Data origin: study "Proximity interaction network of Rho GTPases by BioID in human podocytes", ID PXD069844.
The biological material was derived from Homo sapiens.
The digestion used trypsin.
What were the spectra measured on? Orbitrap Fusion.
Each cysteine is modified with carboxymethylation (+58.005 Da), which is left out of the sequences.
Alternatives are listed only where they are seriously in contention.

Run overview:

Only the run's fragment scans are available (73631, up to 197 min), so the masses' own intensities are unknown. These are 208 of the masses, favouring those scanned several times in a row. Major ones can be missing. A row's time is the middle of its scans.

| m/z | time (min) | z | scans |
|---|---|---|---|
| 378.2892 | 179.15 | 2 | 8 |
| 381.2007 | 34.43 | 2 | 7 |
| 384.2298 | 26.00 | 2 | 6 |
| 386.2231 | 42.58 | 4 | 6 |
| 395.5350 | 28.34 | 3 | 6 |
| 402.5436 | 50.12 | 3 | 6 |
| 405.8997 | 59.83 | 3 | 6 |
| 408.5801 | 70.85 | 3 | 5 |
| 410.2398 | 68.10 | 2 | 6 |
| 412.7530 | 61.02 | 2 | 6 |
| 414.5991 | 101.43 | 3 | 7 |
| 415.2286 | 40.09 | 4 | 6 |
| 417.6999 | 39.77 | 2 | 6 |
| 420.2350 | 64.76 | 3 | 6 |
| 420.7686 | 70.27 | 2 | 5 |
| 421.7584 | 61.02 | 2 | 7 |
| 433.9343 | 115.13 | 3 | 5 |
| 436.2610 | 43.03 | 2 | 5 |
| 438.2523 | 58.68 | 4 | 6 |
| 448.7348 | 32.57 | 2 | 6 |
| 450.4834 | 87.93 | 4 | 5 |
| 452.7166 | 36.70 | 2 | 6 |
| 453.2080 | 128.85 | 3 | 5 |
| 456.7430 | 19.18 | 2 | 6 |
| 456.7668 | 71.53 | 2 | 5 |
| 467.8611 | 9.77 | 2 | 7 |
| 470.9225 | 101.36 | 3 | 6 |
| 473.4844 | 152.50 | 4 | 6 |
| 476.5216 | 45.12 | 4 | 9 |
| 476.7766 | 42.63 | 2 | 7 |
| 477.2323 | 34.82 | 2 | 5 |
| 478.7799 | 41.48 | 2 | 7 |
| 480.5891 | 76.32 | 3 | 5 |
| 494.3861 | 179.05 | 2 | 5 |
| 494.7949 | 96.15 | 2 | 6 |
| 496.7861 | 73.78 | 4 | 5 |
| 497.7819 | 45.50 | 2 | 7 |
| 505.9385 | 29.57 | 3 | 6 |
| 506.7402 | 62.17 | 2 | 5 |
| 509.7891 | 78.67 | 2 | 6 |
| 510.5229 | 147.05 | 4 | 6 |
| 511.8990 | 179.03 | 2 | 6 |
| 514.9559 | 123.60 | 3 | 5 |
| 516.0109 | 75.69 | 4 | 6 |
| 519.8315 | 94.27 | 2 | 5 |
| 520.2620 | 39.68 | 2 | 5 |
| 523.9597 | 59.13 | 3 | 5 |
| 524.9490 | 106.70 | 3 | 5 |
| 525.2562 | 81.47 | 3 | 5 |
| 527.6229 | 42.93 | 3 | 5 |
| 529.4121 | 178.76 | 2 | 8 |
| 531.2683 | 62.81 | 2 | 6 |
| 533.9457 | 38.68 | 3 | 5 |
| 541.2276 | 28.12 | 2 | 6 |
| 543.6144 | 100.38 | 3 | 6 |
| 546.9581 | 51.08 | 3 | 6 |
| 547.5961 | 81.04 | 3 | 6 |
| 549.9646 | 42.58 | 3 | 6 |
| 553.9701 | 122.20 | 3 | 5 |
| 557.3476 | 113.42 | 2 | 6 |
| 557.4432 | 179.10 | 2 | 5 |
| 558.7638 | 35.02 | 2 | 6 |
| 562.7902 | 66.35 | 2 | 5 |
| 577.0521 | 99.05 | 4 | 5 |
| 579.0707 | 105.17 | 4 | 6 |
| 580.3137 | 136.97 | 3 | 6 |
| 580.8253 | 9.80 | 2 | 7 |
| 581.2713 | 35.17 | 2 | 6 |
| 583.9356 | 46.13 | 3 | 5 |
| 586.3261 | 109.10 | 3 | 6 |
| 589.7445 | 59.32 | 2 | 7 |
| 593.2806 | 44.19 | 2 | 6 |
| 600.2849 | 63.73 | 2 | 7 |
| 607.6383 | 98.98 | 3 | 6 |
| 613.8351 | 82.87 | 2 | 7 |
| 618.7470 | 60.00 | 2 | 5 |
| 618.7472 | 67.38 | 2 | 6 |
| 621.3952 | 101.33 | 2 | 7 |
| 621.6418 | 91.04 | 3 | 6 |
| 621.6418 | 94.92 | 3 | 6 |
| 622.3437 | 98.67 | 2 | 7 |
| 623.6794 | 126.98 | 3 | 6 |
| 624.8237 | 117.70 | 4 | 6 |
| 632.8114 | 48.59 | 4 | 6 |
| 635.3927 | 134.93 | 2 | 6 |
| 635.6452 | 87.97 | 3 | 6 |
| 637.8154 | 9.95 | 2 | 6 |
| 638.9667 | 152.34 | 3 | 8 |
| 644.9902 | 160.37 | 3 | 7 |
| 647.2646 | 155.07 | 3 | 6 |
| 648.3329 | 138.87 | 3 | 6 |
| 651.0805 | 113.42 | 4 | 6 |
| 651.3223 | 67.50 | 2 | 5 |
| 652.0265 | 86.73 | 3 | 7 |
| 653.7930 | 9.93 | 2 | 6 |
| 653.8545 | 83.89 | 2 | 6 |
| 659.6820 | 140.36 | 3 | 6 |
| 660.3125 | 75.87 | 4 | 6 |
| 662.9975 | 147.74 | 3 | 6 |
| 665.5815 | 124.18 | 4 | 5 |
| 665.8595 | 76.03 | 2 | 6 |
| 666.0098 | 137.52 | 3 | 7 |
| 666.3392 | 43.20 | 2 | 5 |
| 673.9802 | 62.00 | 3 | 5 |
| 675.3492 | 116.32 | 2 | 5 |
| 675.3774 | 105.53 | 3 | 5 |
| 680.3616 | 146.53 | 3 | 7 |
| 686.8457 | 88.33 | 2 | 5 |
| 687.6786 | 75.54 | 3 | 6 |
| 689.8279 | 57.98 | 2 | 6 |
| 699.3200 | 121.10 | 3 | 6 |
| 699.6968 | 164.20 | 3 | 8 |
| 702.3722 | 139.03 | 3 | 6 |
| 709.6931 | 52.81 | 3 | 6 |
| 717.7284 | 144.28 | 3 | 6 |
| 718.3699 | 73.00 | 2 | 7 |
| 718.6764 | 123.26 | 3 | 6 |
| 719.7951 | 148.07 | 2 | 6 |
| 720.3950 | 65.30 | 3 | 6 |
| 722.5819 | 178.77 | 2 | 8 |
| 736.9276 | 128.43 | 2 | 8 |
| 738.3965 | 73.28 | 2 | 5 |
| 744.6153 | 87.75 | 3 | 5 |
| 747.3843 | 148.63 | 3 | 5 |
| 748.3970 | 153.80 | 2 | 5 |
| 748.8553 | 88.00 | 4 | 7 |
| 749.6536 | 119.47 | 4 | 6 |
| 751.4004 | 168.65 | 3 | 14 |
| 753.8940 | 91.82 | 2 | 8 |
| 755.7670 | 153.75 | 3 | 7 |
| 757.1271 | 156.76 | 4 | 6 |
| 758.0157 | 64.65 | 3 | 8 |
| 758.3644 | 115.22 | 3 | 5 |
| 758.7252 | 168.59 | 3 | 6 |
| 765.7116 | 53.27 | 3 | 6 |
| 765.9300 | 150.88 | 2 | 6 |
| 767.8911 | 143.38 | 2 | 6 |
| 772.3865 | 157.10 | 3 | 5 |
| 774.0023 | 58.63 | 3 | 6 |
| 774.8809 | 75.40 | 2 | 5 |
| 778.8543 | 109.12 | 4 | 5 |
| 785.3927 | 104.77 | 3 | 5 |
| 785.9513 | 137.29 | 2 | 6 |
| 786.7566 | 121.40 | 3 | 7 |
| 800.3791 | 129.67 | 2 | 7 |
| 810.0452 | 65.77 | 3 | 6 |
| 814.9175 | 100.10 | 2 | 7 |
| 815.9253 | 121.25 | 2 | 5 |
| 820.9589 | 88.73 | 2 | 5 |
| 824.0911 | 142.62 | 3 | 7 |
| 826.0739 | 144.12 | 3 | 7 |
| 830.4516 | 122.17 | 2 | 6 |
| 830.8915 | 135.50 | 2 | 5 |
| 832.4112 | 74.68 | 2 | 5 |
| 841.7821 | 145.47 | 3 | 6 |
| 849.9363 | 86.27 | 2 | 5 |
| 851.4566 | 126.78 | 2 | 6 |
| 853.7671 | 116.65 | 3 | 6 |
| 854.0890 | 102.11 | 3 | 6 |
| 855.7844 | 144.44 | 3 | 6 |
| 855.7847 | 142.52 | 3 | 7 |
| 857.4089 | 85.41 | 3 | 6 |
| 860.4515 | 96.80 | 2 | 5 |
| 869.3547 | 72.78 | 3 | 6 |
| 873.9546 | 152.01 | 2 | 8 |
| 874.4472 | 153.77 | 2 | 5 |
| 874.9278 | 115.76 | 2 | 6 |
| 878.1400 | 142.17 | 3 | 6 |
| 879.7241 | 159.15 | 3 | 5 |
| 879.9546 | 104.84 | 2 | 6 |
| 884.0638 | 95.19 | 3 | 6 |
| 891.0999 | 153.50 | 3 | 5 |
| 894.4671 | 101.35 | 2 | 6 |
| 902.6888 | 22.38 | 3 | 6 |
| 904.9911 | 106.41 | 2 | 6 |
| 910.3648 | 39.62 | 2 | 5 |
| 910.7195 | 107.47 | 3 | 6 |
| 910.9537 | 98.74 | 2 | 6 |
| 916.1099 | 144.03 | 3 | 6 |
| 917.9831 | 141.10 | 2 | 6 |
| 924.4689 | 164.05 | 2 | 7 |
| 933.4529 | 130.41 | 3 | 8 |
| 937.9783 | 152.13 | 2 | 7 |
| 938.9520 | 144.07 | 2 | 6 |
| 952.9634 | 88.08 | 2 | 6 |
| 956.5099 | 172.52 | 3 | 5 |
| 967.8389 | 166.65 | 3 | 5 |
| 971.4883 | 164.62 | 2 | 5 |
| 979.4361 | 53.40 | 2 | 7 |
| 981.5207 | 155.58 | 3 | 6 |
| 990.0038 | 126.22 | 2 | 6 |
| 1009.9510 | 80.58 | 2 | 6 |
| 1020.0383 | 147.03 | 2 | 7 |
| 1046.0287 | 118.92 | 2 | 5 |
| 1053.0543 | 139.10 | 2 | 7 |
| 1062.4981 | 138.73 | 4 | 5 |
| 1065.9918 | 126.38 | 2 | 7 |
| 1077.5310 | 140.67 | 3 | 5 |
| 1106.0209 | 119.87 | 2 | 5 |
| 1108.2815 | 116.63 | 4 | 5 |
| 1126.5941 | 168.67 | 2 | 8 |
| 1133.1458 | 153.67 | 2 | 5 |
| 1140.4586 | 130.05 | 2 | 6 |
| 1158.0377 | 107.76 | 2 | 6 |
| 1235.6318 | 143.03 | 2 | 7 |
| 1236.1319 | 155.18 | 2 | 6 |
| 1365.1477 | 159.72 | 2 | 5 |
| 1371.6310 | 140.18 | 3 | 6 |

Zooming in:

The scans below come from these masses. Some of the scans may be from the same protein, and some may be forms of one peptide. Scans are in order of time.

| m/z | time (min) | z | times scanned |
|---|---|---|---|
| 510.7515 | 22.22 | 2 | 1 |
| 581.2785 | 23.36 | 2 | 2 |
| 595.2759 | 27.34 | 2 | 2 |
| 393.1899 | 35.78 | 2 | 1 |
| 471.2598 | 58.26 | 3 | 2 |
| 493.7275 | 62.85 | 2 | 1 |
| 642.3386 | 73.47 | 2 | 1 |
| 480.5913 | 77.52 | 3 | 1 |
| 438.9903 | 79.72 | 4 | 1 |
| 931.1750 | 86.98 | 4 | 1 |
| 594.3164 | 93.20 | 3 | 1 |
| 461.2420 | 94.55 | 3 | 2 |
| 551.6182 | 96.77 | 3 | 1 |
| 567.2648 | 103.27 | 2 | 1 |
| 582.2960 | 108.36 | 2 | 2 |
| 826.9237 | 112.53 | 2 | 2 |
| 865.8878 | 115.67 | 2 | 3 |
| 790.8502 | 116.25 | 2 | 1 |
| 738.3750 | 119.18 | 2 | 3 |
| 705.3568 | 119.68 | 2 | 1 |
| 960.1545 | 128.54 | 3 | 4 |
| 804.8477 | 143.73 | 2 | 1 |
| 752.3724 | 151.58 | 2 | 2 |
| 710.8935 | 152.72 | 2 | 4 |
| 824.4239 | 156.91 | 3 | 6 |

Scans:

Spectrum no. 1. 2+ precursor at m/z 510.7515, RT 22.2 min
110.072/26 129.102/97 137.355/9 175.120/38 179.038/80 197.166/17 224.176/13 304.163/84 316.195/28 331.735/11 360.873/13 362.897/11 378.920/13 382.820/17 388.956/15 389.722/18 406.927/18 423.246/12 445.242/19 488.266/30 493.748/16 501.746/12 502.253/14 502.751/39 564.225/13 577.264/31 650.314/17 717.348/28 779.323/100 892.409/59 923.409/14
Assigned peaks: 175.120: y(1) +R, 304.163: y(2) +E, 577.264: y(5) +ASD, 779.323: y(7) +SD, 892.409: y(8) +L, 717.348: b(7), 224.176: b(2)-H2O, 501.746: prec-H2O 2+
Match: KLSDASDER (0.99)
Source protein: Protein FAM91A1 (FAM91A1, Q658Y4)

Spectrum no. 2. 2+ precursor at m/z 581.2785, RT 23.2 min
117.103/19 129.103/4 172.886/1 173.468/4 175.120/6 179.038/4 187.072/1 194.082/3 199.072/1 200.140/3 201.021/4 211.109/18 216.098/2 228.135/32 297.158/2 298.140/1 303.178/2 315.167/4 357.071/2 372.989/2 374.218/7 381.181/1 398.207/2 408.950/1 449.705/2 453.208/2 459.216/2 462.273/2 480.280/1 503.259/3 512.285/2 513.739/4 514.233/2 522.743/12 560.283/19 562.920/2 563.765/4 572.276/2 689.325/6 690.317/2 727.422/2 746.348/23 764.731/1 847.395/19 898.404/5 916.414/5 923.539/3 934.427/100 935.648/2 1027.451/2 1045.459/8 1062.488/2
Assigned peaks: 175.120: y(1) +R, 303.178: y(2) +Q, 374.218: y(3) +A, 503.259: y(4) +E, 560.283: y(5) +G, 689.325: y(6) +E, 746.348: y(7) +G, 847.395: y(8) +T, 934.427: y(9) +S, 1062.488: y(10) +Q, 228.135: b(2) +VQ, 315.167: b(3) +S, 916.414: y(9)-H2O, 1045.459: y(10)-NH3, 522.743: y(10)-H2O 2+, 211.109: b(2)-NH3, 297.158: b(3)-H2O, 298.140: b(3)-NH3, 398.207: b(4)-H2O, 200.140: a(2), 572.276: prec-H2O 2+, 187.072: GE internal, 216.098: QS internal
Match: VQSTGEGEAQR (0.99)
Source protein: Protein FAM91A1 (FAM91A1, Q658Y4)

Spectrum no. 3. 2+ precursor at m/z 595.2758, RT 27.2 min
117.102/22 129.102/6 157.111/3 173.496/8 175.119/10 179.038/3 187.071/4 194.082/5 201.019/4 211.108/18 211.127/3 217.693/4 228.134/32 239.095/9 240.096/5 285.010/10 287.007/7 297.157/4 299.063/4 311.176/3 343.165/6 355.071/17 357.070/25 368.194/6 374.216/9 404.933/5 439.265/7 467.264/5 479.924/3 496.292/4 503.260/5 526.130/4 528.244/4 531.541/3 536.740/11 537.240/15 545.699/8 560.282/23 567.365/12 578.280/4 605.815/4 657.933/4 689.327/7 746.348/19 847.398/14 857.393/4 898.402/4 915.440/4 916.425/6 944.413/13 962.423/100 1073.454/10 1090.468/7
Relative to scan 2, this peptide measures about 27.99 Da heavier. The peaks in common include scan 2's b(2), y(1), y(3), y(4), y(5), y(6), y(7) and y(8). Shifted by that mass: that scan's b(3) to 343.165, y(9) to 962.423, y(10) to 1090.468.
Assigned peaks: 175.119: y(1) +R, 374.216: y(3) +AQ, 503.260: y(4) +E, 560.282: y(5) +G, 689.327: y(6) +E, 746.348: y(7) +G, 847.398: y(8) +T, 962.423: y(9) +S[+27.9949], 1090.468: y(10) +Q, 228.134: b(2) +VQ, 343.165: b(3) +S[+27.9949], 157.111: y(1)-H2O, 944.413: y(9)-H2O, 1073.454: y(10)-NH3, 536.740: y(10)-H2O 2+, 537.240: y(10)-NH3 2+, 211.108: b(2)-NH3, 187.071: GE internal
Match: VQS[+27.9949]TGEGEAQR (0.90)
Source protein: Protein FAM91A1 (FAM91A1, Q658Y4)

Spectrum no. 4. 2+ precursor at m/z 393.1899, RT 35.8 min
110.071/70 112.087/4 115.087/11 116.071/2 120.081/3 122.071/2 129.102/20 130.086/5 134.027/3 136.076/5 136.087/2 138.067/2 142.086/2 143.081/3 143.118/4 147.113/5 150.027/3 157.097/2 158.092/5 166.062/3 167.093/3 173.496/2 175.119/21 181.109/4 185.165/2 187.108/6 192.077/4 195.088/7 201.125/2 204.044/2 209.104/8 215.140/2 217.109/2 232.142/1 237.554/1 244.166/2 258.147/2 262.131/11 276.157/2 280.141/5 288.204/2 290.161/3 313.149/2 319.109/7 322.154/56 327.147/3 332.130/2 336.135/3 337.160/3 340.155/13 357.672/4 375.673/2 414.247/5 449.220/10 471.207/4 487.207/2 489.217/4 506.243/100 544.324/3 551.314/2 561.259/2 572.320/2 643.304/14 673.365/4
Assigned peaks: 175.119: y(1) +R, 336.135: y(2) +C, 449.220: y(3) +L, 506.243: y(4) +G, 643.304: y(5) +H, 322.154: y(5) 2+, 357.672: y(6) 2+ +A, 143.081: b(2) +AA, 280.141: b(3) +H, 337.160: b(4) +G, 158.092: y(1)-NH3, 319.109: y(2)-NH3, 489.217: y(4)-NH3, 262.131: b(3)-H2O, 115.087: a(2), 167.093: HG-CO internal, 181.109: AH-CO internal, 195.088: HG internal, 209.104: AH internal, 332.130: GLC internal, 110.071: imm H, 112.087: imm R-NH3
Match: AAHGLCR (0.99)
Source protein: Protein FAM91A1 (FAM91A1, Q658Y4)

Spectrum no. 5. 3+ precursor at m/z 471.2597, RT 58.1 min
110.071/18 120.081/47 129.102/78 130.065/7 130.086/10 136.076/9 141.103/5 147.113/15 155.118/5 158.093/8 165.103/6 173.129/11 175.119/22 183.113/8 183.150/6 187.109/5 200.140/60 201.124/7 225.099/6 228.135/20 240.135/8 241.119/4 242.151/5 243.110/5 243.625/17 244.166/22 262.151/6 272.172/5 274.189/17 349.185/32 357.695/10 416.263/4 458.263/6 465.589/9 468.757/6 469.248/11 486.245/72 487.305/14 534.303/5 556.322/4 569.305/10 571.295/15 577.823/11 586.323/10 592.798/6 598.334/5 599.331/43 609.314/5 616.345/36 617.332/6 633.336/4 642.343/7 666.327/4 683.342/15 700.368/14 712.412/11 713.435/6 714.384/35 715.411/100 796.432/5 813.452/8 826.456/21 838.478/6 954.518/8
Assigned peaks: 175.119: y(1) +R, 262.151: y(2) +S, 349.185: y(3) +S, 486.245: y(4) +H, 243.625: y(4) 2+, 599.331: y(5) +L, 712.412: y(6) +L, 826.456: y(7) +N, 954.518: y(8) +Q, 534.303: y(9) 2+ +L, 577.823: y(10) 2+ +S, 642.343: y(11) 2+ +E, 458.263: b(4), 586.323: b(5) +Q, 700.368: b(6) +N, 813.452: b(7) +L, 158.093: y(1)-NH3, 468.757: y(8)-H2O 2+, 469.248: y(8)-NH3 2+, 569.305: y(10)-NH3 2+, 633.336: y(11)-H2O 2+, 240.135: b(2)-H2O, 241.119: b(2)-NH3, 683.342: b(6)-NH3, 796.432: b(7)-NH3, 465.589: prec-NH3 3+, 110.071: imm H
Match: KESLQNLLHSSR (0.99)
Source protein: Protein FAM91A1 (FAM91A1, Q658Y4)

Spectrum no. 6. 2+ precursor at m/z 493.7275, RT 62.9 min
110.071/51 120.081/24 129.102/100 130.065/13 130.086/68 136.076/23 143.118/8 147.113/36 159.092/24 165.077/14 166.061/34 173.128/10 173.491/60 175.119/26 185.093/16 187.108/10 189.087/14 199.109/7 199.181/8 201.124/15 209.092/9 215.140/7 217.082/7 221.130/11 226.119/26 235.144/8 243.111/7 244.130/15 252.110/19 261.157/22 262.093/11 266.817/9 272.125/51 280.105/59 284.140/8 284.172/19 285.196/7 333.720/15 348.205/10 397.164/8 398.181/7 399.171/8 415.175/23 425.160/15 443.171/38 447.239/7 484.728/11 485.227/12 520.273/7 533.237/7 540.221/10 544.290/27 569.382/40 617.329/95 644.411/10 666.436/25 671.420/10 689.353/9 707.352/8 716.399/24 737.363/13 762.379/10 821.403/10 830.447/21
Assigned peaks: 147.113: y(1) +K, 261.157: y(2) +N, 447.239: y(3) +W, 544.290: y(4) +P, 707.352: y(5) +Y, 821.403: y(6) +N, 166.061: b(1) +[+27.9949]-H, 280.105: b(2) +N, 443.171: b(3) +Y, 540.221: b(4) +P, 129.102: y(1)-H2O, 130.086: y(1)-NH3, 244.130: y(2)-NH3, 262.093: b(2)-H2O, 425.160: b(3)-H2O, 252.110: a(2), 415.175: a(3), 484.728: prec-H2O 2+, 398.181: PWN internal, 110.071: imm H, 136.076: imm Y, 159.092: imm W, 485.227: prec-H2O 2+ isotope
Match: [+27.9949]-HNYPWNK (0.90)
Source protein: Protein FAM91A1 (FAM91A1, Q658Y4)

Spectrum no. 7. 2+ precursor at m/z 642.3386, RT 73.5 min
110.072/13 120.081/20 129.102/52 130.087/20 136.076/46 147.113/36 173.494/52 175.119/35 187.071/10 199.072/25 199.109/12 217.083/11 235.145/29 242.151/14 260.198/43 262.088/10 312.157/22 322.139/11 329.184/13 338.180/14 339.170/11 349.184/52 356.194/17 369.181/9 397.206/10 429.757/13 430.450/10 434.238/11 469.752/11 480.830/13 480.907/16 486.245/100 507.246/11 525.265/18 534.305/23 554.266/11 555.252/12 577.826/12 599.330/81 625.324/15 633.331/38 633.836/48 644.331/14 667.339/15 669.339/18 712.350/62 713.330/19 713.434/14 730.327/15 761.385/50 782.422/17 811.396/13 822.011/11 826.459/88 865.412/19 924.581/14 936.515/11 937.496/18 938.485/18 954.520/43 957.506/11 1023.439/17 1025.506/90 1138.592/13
Compared with scan 5, this peptide measures about 128.09 Da lighter. Recurring here: that scan's y(1), y(3), y(4), y(5), y(7), y(8), y(9) 2+ and y(10) 2+.
Assigned peaks: 175.119: y(1) +R, 349.184: y(3) +SS, 486.245: y(4) +H, 599.330: y(5) +L, 826.459: y(7) +NL, 954.520: y(8) +Q, 534.305: y(9) 2+ +L, 577.826: y(10) 2+ +S, 217.083: b(2) +ES, 936.515: y(8)-H2O, 937.496: y(8)-NH3, 199.072: b(2)-H2O, 312.157: b(3)-H2O, 554.266: b(5)-H2O, 667.339: b(6)-H2O, 633.331: prec-H2O 2+, 633.836: prec-NH3 2+, 329.184: SLQ internal, 356.194: LQN internal, 110.072: imm H
Match: ESLQNLLHSSR (0.99)
Source protein: Protein FAM91A1 (FAM91A1, Q658Y4)

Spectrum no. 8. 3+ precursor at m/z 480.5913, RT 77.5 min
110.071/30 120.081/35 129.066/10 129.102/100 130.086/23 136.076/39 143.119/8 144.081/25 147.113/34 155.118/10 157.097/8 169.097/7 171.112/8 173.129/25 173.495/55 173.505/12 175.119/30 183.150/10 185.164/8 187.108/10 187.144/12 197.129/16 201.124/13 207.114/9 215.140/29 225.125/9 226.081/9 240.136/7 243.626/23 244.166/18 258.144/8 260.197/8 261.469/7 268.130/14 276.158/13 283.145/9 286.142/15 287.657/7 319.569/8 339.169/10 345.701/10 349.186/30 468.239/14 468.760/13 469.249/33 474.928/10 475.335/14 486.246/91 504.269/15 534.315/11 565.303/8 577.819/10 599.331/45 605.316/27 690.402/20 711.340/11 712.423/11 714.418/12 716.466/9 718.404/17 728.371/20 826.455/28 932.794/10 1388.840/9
Assigned peaks: 175.119: y(1) +R, 349.186: y(3) +SS, 486.246: y(4) +H, 243.626: y(4) 2+, 599.331: y(5) +L, 712.423: y(6) +L, 826.455: y(7) +N, 534.315: y(9) 2+ +LQ, 577.819: y(10) 2+ +S, 157.097: b(1) +[+27.9949]-K, 286.142: b(2) +E, 728.371: b(6), 268.130: b(2)-H2O, 468.239: b(4)-H2O, 711.340: b(6)-NH3, 468.760: b(8)-H2O 2+, 469.249: b(8)-NH3 2+, 129.102: a(1), 258.144: a(2), 474.928: prec-NH3 3+, 173.129: SL-CO internal, 201.124: SL internal, 110.071: imm H
Match: [+27.9949]-KESLQNLLHSSR (0.45) / KES[+27.9949]LQNLLHSSR (0.15) / other (0.40)
Source protein: Protein FAM91A1 (FAM91A1, Q658Y4), if the peptide is right

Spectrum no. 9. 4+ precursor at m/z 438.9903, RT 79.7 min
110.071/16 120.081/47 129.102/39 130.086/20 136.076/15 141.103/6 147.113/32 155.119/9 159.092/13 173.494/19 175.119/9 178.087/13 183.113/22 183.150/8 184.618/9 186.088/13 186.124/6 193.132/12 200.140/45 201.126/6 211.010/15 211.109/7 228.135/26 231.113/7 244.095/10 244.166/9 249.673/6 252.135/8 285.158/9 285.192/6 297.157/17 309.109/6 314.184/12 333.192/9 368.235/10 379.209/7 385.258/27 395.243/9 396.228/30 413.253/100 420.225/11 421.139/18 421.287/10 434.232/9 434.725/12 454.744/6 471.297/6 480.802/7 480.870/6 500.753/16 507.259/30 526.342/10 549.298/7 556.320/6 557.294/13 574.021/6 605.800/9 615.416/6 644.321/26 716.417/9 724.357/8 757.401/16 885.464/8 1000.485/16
Assigned peaks: 147.113: y(1) +K, 333.192: y(2) +W, 420.225: y(3) +S, 507.259: y(4) +S, 644.321: y(5) +H, 757.401: y(6) +L, 379.209: y(6) 2+, 885.464: y(7) +Q, 1000.485: y(8) +D, 500.753: y(8) 2+, 557.294: y(9) 2+ +L, 186.124: b(2) +KG, 314.184: b(3) +Q, 413.253: b(4) +V, 526.342: b(5) +I, 129.102: y(1)-H2O, 130.086: y(1)-NH3, 434.232: y(7)-H2O 2+, 434.725: y(7)-NH3 2+, 605.800: y(10)-NH3 2+, 297.157: b(3)-NH3, 395.243: b(4)-H2O, 396.228: b(4)-NH3, 368.235: b(7)-H2O 2+, 385.258: a(4), 186.088: GQ internal, 200.140: QV-CO internal, 228.135: QV internal, 244.095: DQ internal, 285.158: GQV internal, 110.071: imm H, 159.092: imm W
Match: KGQVINLDQLHSSWK (0.99)
Source protein: Protein FAM91A1 (FAM91A1, Q658Y4)

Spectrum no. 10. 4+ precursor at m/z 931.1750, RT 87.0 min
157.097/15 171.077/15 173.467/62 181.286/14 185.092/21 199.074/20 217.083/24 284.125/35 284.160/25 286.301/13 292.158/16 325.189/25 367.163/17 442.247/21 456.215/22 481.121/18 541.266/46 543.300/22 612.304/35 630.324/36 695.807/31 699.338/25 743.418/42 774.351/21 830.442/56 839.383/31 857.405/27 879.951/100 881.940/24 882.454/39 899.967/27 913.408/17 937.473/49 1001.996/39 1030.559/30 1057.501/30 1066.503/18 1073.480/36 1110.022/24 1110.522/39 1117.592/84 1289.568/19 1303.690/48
Assigned peaks: 442.247: y(4), 543.300: y(5) +T, 630.324: y(6) +S, 743.418: y(7) +L, 830.442: y(8) +S, 1030.559: y(10) +SL, 1117.592: y(11) +S, 1303.690: y(13) +SV, 879.951: y(18) 2+, 937.473: y(19) 2+ +D, 1001.996: y(20) 2+ +E, 185.092: b(2) +SP, 284.160: b(3) +V, 541.266: b(5) +QE, 612.304: b(6) +A, 699.338: b(7) +S, 857.405: b(9) +SA, 1073.480: b(11) +TD, 1289.568: b(13) +TD, 1057.501: y(21)-NH3 2+, 839.383: b(9)-H2O, 157.097: a(2), 199.074: TD-H2O internal, 217.083: TD internal, 284.125: DPA internal, 325.189: PVQ internal, 456.215: PADTA internal
Match: SPVQEASSATDTDTNSQEDPADTASVSSLSLSTGHTK (0.99)
Source protein: Protein FAM91A1 (FAM91A1, Q658Y4)

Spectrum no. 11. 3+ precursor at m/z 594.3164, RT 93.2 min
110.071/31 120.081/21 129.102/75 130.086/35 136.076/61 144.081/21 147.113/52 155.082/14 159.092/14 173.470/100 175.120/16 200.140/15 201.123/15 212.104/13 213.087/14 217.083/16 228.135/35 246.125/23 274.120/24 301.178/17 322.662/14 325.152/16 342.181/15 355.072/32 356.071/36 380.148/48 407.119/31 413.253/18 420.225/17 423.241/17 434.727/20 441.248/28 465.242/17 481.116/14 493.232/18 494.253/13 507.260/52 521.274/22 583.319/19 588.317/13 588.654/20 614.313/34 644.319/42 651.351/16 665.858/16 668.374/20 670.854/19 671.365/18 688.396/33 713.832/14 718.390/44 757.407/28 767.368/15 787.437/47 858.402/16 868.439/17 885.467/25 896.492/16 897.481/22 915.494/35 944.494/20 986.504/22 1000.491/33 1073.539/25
Compared with scan 9, the neutral mass is about 28.00 Da heavier. Recurring here: that scan's y(1), y(3), y(4), y(5), y(6), y(7) and y(8). Moved by the same mass: that scan's b(3) to 342.181, b(4) to 441.248.
Assigned peaks: 147.113: y(1) +K, 420.225: y(3) +SW, 507.260: y(4) +S, 644.319: y(5) +H, 322.662: y(5) 2+, 757.407: y(6) +L, 885.467: y(7) +Q, 1000.491: y(8) +D, 614.313: y(10) 2+ +NL, 670.854: y(11) 2+ +I, 342.181: b(3) +[+27.9949]-KGQ, 441.248: b(4) +V, 668.374: b(6) +IN, 896.492: b(8) +LD, 130.086: y(1)-NH3, 868.439: y(7)-NH3, 434.727: y(7)-NH3 2+, 325.152: b(3)-NH3, 423.241: b(4)-H2O, 651.351: b(6)-NH3, 129.102: a(1), 413.253: a(4), 588.317: prec-H2O 3+, 588.654: prec-NH3 3+, 110.071: imm H, 159.092: imm W
Match: [+27.9949]-KGQVINLDQLHSSWK (0.75) / other (0.25)
Source protein: Protein FAM91A1 (FAM91A1, Q658Y4), if the peptide is right

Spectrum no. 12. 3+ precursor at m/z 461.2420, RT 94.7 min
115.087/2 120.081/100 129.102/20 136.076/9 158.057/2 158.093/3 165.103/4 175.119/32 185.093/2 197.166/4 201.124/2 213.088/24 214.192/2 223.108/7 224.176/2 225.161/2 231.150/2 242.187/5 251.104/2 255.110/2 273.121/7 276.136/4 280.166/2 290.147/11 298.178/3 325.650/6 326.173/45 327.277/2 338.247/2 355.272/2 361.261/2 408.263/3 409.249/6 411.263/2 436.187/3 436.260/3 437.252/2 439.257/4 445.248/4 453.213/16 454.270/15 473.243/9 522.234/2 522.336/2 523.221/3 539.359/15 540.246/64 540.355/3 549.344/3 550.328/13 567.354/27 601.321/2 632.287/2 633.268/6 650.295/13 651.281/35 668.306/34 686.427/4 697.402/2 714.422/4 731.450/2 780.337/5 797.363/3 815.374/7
Assigned peaks: 175.119: y(1) +R, 290.147: y(2) +D, 453.213: y(3) +Y, 540.246: y(4) +S, 668.306: y(5) +Q, 815.374: y(6) +F, 242.187: b(2) +KL, 454.270: b(4) +PD, 567.354: b(5) +I, 714.422: b(6) +F, 158.093: y(1)-NH3, 273.121: y(2)-NH3, 436.187: y(3)-NH3, 522.234: y(4)-H2O, 523.221: y(4)-NH3, 650.295: y(5)-H2O, 651.281: y(5)-NH3, 325.650: y(5)-H2O 2+, 797.363: y(6)-H2O, 224.176: b(2)-H2O, 225.161: b(2)-NH3, 436.260: b(4)-H2O, 549.344: b(5)-H2O, 550.328: b(5)-NH3, 697.402: b(6)-NH3, 214.192: a(2), 539.359: a(5), 686.427: a(6), 185.093: PD-CO internal, 213.088: PD internal, 223.108: SY-CO internal, 251.104: SY internal, 276.136: FQ internal, 326.173: LPD internal, 439.257: LPDI internal, 473.243: PDIF internal, 120.081: imm F, 136.076: imm Y
Match: KLPDIFQSYDR (0.99)
Source protein: Protein FAM91A1 (FAM91A1, Q658Y4) (or a close relative)

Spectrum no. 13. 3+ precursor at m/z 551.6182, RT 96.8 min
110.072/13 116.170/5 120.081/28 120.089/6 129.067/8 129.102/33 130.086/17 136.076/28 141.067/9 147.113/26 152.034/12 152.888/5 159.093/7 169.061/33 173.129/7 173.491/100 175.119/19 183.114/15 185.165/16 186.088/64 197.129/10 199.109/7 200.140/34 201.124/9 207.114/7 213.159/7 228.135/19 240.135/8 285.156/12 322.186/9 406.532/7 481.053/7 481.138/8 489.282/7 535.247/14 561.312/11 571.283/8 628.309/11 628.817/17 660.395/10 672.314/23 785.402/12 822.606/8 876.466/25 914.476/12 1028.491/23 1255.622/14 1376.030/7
Assigned peaks: 147.113: y(1) +K, 535.247: y(4) +S[+27.9949]SW, 672.314: y(5) +H, 785.402: y(6) +L, 1028.491: y(8) +DQ, 571.283: y(9) 2+ +L, 1255.622: y(10) +N, 628.309: y(10) 2+, 186.088: b(2) +GQ, 285.156: b(3) +V, 129.102: y(1)-H2O, 130.086: y(1)-NH3, 169.061: b(2)-NH3, 110.072: imm H, 159.093: imm W
Match: GQVINLDQLHS[+27.9949]SWK (0.45) / GQVINLDQLHSS[+27.9949]WK (0.45)
Source protein: Protein FAM91A1 (FAM91A1, Q658Y4)

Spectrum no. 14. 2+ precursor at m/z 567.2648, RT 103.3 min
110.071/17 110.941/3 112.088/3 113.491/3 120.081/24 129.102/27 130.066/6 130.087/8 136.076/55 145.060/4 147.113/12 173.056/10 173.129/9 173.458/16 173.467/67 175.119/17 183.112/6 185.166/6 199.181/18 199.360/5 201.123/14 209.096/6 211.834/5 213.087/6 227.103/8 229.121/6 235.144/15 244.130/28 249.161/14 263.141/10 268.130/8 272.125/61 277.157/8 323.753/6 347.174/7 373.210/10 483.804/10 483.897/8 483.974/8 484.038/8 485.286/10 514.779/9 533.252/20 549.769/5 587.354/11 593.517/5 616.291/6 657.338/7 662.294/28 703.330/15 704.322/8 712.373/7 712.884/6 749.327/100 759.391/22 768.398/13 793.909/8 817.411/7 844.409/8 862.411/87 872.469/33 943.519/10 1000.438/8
Assigned peaks: 175.119: y(1) +R, 347.174: y(3) +S[+27.9949]G, 533.252: y(4) +W, 662.294: y(5) +E, 749.327: y(6) +S, 862.411: y(7) +L, 173.056: b(2) +DG, 272.125: b(3) +V, 844.409: y(7)-H2O, 145.060: a(2), 244.130: a(3), 112.088: imm R-NH3
Match: DGVLSEWS[+27.9949]GR (0.85) / other (0.15)
Source protein: Protein FAM91A1 (FAM91A1, Q658Y4)

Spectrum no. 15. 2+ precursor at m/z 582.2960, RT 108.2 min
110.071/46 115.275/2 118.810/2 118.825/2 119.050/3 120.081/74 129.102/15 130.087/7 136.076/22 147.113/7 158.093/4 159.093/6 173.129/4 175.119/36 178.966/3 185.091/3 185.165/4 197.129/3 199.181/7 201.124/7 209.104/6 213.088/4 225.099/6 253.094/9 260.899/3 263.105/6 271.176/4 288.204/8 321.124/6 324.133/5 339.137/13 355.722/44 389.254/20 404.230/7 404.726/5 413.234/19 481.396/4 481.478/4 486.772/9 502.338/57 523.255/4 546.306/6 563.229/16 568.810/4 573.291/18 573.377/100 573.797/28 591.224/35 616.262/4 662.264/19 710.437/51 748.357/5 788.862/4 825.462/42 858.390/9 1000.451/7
Assigned peaks: 175.119: y(1) +R, 288.204: y(2) +L, 389.254: y(3) +T, 502.338: y(4) +L, 573.377: y(5) +A, 710.437: y(6) +H, 355.722: y(6) 2+, 825.462: y(7) +D, 413.234: y(7) 2+, 486.772: y(8) 2+ +F, 339.137: b(2) +[+27.9949]-YF, 591.224: b(4) +DH, 662.264: b(5) +A, 158.093: y(1)-NH3, 271.176: y(2)-NH3, 404.230: y(7)-H2O 2+, 404.726: y(7)-NH3 2+, 321.124: b(2)-H2O, 858.390: b(7)-H2O, 563.229: a(4), 573.291: prec-H2O 2+, 209.104: HA internal, 225.099: DH-CO internal, 253.094: DH internal, 263.105: FD internal, 324.133: DHA internal, 110.071: imm H, 120.081: imm F, 136.076: imm Y
Match: [+27.9949]-YFDHALTLR (0.90)
Source protein: Protein FAM91A1 (FAM91A1, Q658Y4)

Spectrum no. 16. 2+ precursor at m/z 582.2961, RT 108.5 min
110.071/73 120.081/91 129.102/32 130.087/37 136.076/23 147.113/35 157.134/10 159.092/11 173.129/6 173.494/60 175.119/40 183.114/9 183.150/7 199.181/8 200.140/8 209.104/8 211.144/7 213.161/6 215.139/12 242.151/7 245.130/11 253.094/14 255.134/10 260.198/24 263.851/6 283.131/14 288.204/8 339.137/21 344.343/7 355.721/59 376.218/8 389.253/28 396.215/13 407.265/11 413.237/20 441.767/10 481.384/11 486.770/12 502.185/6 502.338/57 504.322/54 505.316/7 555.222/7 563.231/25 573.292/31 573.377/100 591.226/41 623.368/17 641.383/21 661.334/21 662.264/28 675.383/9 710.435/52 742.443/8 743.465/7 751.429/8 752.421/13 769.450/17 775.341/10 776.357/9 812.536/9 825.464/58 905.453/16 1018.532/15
The same precursor as scan 15 and at about the same time. Shared peaks include scan 15's y(3), y(4), y(5), y(6), y(6) 2+, y(7), y(7) 2+ and y(8) 2+.
Assigned peaks: 175.119: y(1) +R, 288.204: y(2) +L, 389.253: y(3) +T, 502.338: y(4) +L, 573.377: y(5) +A, 710.435: y(6) +H, 355.721: y(6) 2+, 825.464: y(7) +D, 413.237: y(7) 2+, 486.770: y(8) 2+ +F, 339.137: b(2) +[+27.9949]-YF, 591.226: b(4) +DH, 662.264: b(5) +A, 775.341: b(6) +L, 563.231: a(4), 573.292: prec-H2O 2+, 209.104: HA internal, 215.139: LT internal, 253.094: DH internal, 110.071: imm H, 120.081: imm F, 136.076: imm Y
Match: [+27.9949]-YFDHALTLR (0.90)
Source protein: Protein FAM91A1 (FAM91A1, Q658Y4)

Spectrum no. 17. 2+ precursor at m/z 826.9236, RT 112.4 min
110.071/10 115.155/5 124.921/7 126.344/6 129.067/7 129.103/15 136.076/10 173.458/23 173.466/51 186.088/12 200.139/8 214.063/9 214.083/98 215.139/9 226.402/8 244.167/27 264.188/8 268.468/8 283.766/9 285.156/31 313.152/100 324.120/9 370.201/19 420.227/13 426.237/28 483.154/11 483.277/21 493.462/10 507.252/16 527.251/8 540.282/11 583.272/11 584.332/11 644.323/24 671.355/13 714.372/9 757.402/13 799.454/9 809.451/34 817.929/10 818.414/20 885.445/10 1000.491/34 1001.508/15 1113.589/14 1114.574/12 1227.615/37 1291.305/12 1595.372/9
Relative to scan 9, the neutral mass is about 100.10 Da lighter. Recurring here: that scan's y(3), y(4), y(5), y(6) and y(8). Moved by the same mass: scan 9's b(3) to 214.083 (b(2) here), b(4) to 313.152 (b(3) here), b(5) to 426.237 (b(4) here).
Assigned peaks: 420.227: y(3) +SWK, 507.252: y(4) +S, 644.323: y(5) +H, 757.402: y(6) +L, 1000.491: y(8) +DQ, 1113.589: y(9) +L, 1227.615: y(10) +N, 214.083: b(2) +[+27.9949]-GQ, 313.152: b(3) +V, 426.237: b(4) +I, 540.282: b(5) +N, 129.103: y(1)-H2O, 186.088: a(2), 285.156: a(3), 817.929: prec-H2O 2+, 818.414: prec-NH3 2+, 110.071: imm H
Match: [+27.9949]-GQVINLDQLHSSWK (0.90)
Source protein: Protein FAM91A1 (FAM91A1, Q658Y4)

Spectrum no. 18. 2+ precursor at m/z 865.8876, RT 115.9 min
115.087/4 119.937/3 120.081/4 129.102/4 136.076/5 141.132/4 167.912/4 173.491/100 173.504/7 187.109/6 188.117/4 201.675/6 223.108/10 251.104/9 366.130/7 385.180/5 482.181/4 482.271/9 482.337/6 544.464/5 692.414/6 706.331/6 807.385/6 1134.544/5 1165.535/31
Assigned peaks: 706.331: y(6), 1165.535: y(10), 251.104: b(2) +SY, 366.130: b(3) +D, 223.108: a(2), 120.081: imm F, 136.076: imm Y
Match: SYDSLPNFTAADCLR (0.90)
Source protein: Protein FAM91A1 (FAM91A1, Q658Y4)

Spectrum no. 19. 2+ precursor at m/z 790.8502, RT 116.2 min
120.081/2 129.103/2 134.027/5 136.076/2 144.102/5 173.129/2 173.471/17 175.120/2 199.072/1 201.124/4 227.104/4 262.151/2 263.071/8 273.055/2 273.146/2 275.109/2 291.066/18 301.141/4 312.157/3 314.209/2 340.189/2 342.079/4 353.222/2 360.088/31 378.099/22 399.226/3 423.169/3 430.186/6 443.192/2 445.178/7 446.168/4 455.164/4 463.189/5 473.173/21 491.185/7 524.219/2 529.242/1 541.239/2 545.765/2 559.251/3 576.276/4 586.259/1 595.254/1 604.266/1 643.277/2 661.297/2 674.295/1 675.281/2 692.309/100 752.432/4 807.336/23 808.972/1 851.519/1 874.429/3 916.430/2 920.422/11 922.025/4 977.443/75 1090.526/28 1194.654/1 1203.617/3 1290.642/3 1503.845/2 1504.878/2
Assigned peaks: 175.120: y(1) +R, 262.151: y(2) +S, 423.169: y(3) +C, 524.219: y(4) +T, 595.254: y(5) +A, 692.309: y(6) +P, 807.336: y(7) +D, 920.422: y(8) +L, 977.443: y(9) +G, 1090.526: y(10) +L, 545.765: y(10) 2+, 1203.617: y(11) +L, 1290.642: y(12) +S, 291.066: b(2) +CE, 378.099: b(3) +S, 491.185: b(4) +L, 604.266: b(5) +L, 661.297: b(6) +G, 674.295: y(6)-H2O, 675.281: y(6)-NH3, 273.055: b(2)-H2O, 360.088: b(3)-H2O, 473.173: b(4)-H2O, 586.259: b(5)-H2O, 643.277: b(6)-H2O, 134.027: a(1), 263.071: a(2), 463.189: a(4), 576.276: a(5), 173.129: SL-CO internal, 201.124: SL internal, 314.209: SLL internal, 399.226: LGLD internal
Match: CESLLGLDPATCSR (0.99)
Source protein: Protein FAM91A1 (FAM91A1, Q658Y4)

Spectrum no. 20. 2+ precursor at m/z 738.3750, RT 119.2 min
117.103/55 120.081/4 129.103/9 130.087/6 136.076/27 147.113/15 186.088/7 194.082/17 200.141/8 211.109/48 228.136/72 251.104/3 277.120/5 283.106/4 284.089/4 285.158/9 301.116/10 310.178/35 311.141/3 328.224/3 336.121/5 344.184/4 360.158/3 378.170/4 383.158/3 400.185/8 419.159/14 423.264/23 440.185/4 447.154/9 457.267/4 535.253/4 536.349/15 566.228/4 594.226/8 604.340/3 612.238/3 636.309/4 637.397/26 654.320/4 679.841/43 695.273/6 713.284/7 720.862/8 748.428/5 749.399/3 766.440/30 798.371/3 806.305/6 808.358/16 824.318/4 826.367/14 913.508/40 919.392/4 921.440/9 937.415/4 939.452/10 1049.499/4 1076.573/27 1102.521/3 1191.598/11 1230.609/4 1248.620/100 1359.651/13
Assigned peaks: 147.113: y(1) +K, 310.178: y(2) +Y, 423.264: y(3) +L, 536.349: y(4) +L, 637.397: y(5) +T, 766.440: y(6) +E, 913.508: y(7) +F, 1076.573: y(8) +Y, 1191.598: y(9) +D, 1248.620: y(10) +G, 228.136: b(2) +VQ, 285.158: b(3) +G, 400.185: b(4) +D, 129.103: y(1)-H2O, 130.087: y(1)-NH3, 748.428: y(6)-H2O, 1230.609: y(10)-H2O, 1359.651: y(11)-NH3, 679.841: y(11)-H2O 2+, 211.109: b(2)-NH3, 383.158: b(4)-NH3, 200.141: a(2), 186.088: QG internal, 277.120: FE internal, 301.116: QGD internal, 311.141: YF internal, 328.224: TLL internal, 336.121: GDY internal, 344.184: ETL internal, 360.158: FET-H2O internal, 378.170: FET internal, 440.185: YFE internal, 457.267: ETLL internal, 120.081: imm F, 136.076: imm Y
Match: VQGDYFETLLYK (0.99)
Source protein: Protein FAM91A1 (FAM91A1, Q658Y4)

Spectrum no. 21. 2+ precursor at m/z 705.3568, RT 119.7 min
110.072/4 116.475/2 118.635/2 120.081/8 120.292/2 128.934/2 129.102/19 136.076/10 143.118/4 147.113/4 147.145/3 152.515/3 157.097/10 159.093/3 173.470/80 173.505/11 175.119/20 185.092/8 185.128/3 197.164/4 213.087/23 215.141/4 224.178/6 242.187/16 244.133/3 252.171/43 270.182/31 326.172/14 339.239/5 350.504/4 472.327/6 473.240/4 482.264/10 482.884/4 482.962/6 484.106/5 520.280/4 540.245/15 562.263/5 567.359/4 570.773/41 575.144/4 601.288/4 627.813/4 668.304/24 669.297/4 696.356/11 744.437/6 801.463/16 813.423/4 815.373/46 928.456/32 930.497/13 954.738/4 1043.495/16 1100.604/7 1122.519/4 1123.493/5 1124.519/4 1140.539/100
Against scan 12, this peptide measures about 27.99 Da heavier. Shared peaks include scan 12's y(1), y(4), y(5) and y(6). Shifted by that mass: scan 12's b(2) to 270.182, b(4) to 482.264.
Assigned peaks: 175.119: y(1) +R, 540.245: y(4) +SYD, 668.304: y(5) +Q, 815.373: y(6) +F, 928.456: y(7) +I, 1043.495: y(8) +D, 1140.539: y(9) +P, 570.773: y(9) 2+, 270.182: b(2) +K[+27.9949]L, 482.264: b(4) +PD, 1122.519: y(9)-H2O, 562.263: y(9)-NH3 2+, 252.171: b(2)-H2O, 129.102: a(1), 242.187: a(2), 339.239: a(3), 696.356: prec-H2O 2+, 185.092: PD-CO internal, 213.087: PD internal, 326.172: LPD internal, 473.240: PDIF internal, 120.081: imm F, 136.076: imm Y
Match: K[+27.9949]LPDIFQSYDR (0.60) / [+27.9949]-KLPDIFQSYDR (0.20) / other (0.20)
Source protein: Protein FAM91A1 (FAM91A1, Q658Y4) (or a close relative)

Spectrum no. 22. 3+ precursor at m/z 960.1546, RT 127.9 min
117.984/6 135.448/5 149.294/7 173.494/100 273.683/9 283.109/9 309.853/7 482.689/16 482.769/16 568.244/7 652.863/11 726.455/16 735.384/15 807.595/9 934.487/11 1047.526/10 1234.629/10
Assigned peaks: 726.455: y(6), 652.863: y(11) 2+, 735.384: b(6), 934.487: b(8) +AQ, 1234.629: b(11) +TAQ
Match: [+27.9949]-HNKDLVAQTAQPDQPNYGFPLDLLR (0.35) / other (0.65)
Source protein: Protein FAM91A1 (FAM91A1, Q658Y4), if the peptide is right

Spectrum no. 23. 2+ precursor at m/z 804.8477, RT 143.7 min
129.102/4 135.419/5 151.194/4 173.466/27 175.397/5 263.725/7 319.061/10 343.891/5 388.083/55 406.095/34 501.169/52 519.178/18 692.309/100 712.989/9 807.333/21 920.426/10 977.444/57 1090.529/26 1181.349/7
Compared with scan 19, the neutral mass is about 28.00 Da heavier. Recurring here: that scan's y(6), y(7), y(8), y(9) and y(10). Moved by the same mass: that scan's b(2) to 319.061, b(3) to 406.095, b(4) to 519.178.
Assigned peaks: 692.309: y(6), 807.333: y(7) +D, 920.426: y(8) +L, 977.444: y(9) +G, 1090.529: y(10) +L, 319.061: b(2) +[+27.9949]-CE, 406.095: b(3) +S, 519.178: b(4) +L, 388.083: b(3)-H2O, 501.169: b(4)-H2O
Match: [+27.9949]-CESLLGLDPATCSR (0.90)
Source protein: Protein FAM91A1 (FAM91A1, Q658Y4)

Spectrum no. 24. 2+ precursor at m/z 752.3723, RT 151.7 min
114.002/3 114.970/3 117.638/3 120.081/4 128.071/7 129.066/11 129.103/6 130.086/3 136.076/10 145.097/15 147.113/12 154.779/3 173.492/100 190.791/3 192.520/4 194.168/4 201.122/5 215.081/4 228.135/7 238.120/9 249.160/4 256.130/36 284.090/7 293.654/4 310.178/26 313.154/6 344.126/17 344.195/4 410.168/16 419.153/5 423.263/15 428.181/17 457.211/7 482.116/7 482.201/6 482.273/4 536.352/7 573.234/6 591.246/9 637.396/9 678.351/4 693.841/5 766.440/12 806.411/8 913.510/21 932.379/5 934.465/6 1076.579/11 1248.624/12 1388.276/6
Compared with scan 20, this peptide measures about 27.99 Da heavier. The peaks in common include that scan's y(2), y(3), y(4), y(5), y(6), y(7), y(8) and y(10). Moved by the same mass: scan 20's b(2) to 256.130, b(3) to 313.154, b(4) to 428.181.
Assigned peaks: 147.113: y(1) +K, 310.178: y(2) +Y, 423.263: y(3) +L, 536.352: y(4) +L, 637.396: y(5) +T, 766.440: y(6) +E, 913.510: y(7) +F, 1076.579: y(8) +Y, 1248.624: y(10) +GD, 128.071: b(1) +[+27.9949]-V, 256.130: b(2) +Q, 313.154: b(3) +G, 428.181: b(4) +D, 591.246: b(5) +Y, 129.103: y(1)-H2O, 130.086: y(1)-NH3, 238.120: b(2)-H2O, 410.168: b(4)-H2O, 573.234: b(5)-H2O, 228.135: a(2), 120.081: imm F, 136.076: imm Y
Match: [+27.9949]-VQGDYFETLLYK (0.85) / other (0.15)
Source protein: Protein FAM91A1 (FAM91A1, Q658Y4)

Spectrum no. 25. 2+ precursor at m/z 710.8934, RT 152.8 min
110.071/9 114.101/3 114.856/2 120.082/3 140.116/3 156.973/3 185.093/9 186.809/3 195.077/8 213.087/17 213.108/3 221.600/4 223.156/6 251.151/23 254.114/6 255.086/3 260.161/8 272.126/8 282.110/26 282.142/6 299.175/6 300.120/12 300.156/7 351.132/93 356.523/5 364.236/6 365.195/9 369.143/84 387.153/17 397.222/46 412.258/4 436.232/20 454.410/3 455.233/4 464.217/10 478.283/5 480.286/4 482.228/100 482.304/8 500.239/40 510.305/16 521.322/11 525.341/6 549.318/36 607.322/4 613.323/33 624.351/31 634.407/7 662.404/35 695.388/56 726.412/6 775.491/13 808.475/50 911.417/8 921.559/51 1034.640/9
Assigned peaks: 260.161: y(2) +LQ, 397.222: y(3) +H, 510.305: y(4) +L, 624.351: y(5) +N, 695.388: y(6) +A, 808.475: y(7) +I, 921.559: y(8) +L, 1034.640: y(9) +L, 213.087: b(2) +[+27.9949]-SP, 300.120: b(3) +S, 387.153: b(4) +S, 500.239: b(5) +L, 613.323: b(6) +L, 726.412: b(7) +I, 607.322: y(5)-NH3, 195.077: b(2)-H2O, 282.110: b(3)-H2O, 369.143: b(4)-H2O, 482.228: b(5)-H2O, 185.093: a(2), 272.126: a(3), 223.156: LH-CO internal, 251.151: LH internal, 299.175: IAN internal, 364.236: LHL internal, 365.195: NLH internal, 412.258: LIAN internal, 436.232: ANLH internal, 478.283: NLHL internal, 110.071: imm H
Match: [+27.9949]-SPSSLLIANLHLQ (0.90)
Source protein: Protein FAM91A1 (FAM91A1, Q658Y4)

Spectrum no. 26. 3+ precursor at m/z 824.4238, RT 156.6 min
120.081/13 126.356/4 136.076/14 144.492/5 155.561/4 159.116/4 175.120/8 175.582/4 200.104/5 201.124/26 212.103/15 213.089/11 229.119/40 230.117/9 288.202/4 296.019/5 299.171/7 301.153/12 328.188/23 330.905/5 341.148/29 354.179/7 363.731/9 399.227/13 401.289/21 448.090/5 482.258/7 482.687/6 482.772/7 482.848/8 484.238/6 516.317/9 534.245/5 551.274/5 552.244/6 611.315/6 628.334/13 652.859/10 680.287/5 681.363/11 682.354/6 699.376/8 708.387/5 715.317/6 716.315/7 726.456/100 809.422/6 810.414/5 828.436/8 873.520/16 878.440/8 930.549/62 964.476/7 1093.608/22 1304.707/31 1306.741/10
Assigned peaks: 175.120: y(1) +R, 288.202: y(2) +L, 401.289: y(3) +L, 516.317: y(4) +D, 726.456: y(6) +PL, 363.731: y(6) 2+, 873.520: y(7) +F, 930.549: y(8) +G, 1093.608: y(9) +Y, 1304.707: y(11) +PN, 652.859: y(11) 2+, 229.119: b(2) +DL, 328.188: b(3) +V, 399.227: b(4) +A, 628.334: b(6) +QT, 699.376: b(7) +A, 878.440: y(15)-NH3 2+, 964.476: y(17)-NH3 2+, 611.315: b(6)-NH3, 681.363: b(7)-H2O, 682.354: b(7)-NH3, 809.422: b(8)-H2O, 810.414: b(8)-NH3, 201.124: a(2), 200.104: AQ internal, 212.103: PN internal, 213.089: PD internal, 230.117: QT internal, 299.171: VAQ internal, 301.153: AQT internal, 341.148: QPD internal, 552.244: PDQPN internal, 120.081: imm F, 136.076: imm Y
Match: DLVAQTAQPDQPNYGFPLDLLR (0.99)
Source protein: Protein FAM91A1 (FAM91A1, Q658Y4)

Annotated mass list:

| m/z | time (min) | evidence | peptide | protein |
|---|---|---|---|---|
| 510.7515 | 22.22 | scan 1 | KLSDASDER | FAM91A1 |
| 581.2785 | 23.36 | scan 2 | VQSTGEGEAQR | FAM91A1 |
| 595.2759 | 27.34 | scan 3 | VQS[+27.9949]TGEGEAQR | FAM91A1 |
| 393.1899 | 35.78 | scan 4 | AAHGLCR | FAM91A1 |
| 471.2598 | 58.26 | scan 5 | KESLQNLLHSSR | FAM91A1 |
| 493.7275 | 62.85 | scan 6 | [+27.9949]-HNYPWNK | FAM91A1 |
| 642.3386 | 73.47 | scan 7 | ESLQNLLHSSR | FAM91A1 |
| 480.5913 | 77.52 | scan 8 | [+27.9949]-KESLQNLLHSSR (only a guess) | FAM91A1, if the peptide is right |
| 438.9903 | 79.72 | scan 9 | KGQVINLDQLHSSWK | FAM91A1 |
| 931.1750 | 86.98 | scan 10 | SPVQEASSATDTDTNSQEDPADTASVSSLSLSTGHTK | FAM91A1 |
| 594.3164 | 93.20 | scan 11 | [+27.9949]-KGQVINLDQLHSSWK (uncertain) | FAM91A1, if the peptide is right |
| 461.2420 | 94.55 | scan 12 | KLPDIFQSYDR | FAM91A1 (or a close relative) |
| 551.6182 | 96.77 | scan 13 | GQVINLDQLHS[+27.9949]SWK (site uncertain) | FAM91A1 |
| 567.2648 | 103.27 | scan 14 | DGVLSEWS[+27.9949]GR | FAM91A1 |
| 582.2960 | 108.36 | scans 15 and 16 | [+27.9949]-YFDHALTLR | FAM91A1 |
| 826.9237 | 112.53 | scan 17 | [+27.9949]-GQVINLDQLHSSWK | FAM91A1 |
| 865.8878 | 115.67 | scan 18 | SYDSLPNFTAADCLR | FAM91A1 |
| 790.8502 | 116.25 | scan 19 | CESLLGLDPATCSR | FAM91A1 |
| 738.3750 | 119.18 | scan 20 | VQGDYFETLLYK | FAM91A1 |
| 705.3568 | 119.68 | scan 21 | K[+27.9949]LPDIFQSYDR (site uncertain) | FAM91A1 (or a close relative) |
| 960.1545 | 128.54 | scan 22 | [+27.9949]-HNKDLVAQTAQPDQPNYGFPLDLLR (only a guess) | FAM91A1, if the peptide is right |
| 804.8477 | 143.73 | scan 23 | [+27.9949]-CESLLGLDPATCSR | FAM91A1 |
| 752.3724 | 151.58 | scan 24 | [+27.9949]-VQGDYFETLLYK | FAM91A1 |
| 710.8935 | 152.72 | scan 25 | [+27.9949]-SPSSLLIANLHLQ | FAM91A1 |
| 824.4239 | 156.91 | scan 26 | DLVAQTAQPDQPNYGFPLDLLR | FAM91A1 |

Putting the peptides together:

- Scans 1, 2, 3, 4, 5, 6, 7, 9, 10, 12, 13, 14, 15, 16, 17, 18, 19, 20, 21, 23, 24, 25 and 26: 17 peptides of Protein FAM91A1 (FAM91A1, Q658Y4). These scans cover residues 11-17, 111-125, 246-257, 298-312, 340-376, 427-446, 457-492, 559-569, 669-677, 745-763 and 816-838 of its 838 residues. 1 of the peptides could also come from a close relative. Scans 8, 11 and 22 may belong here too.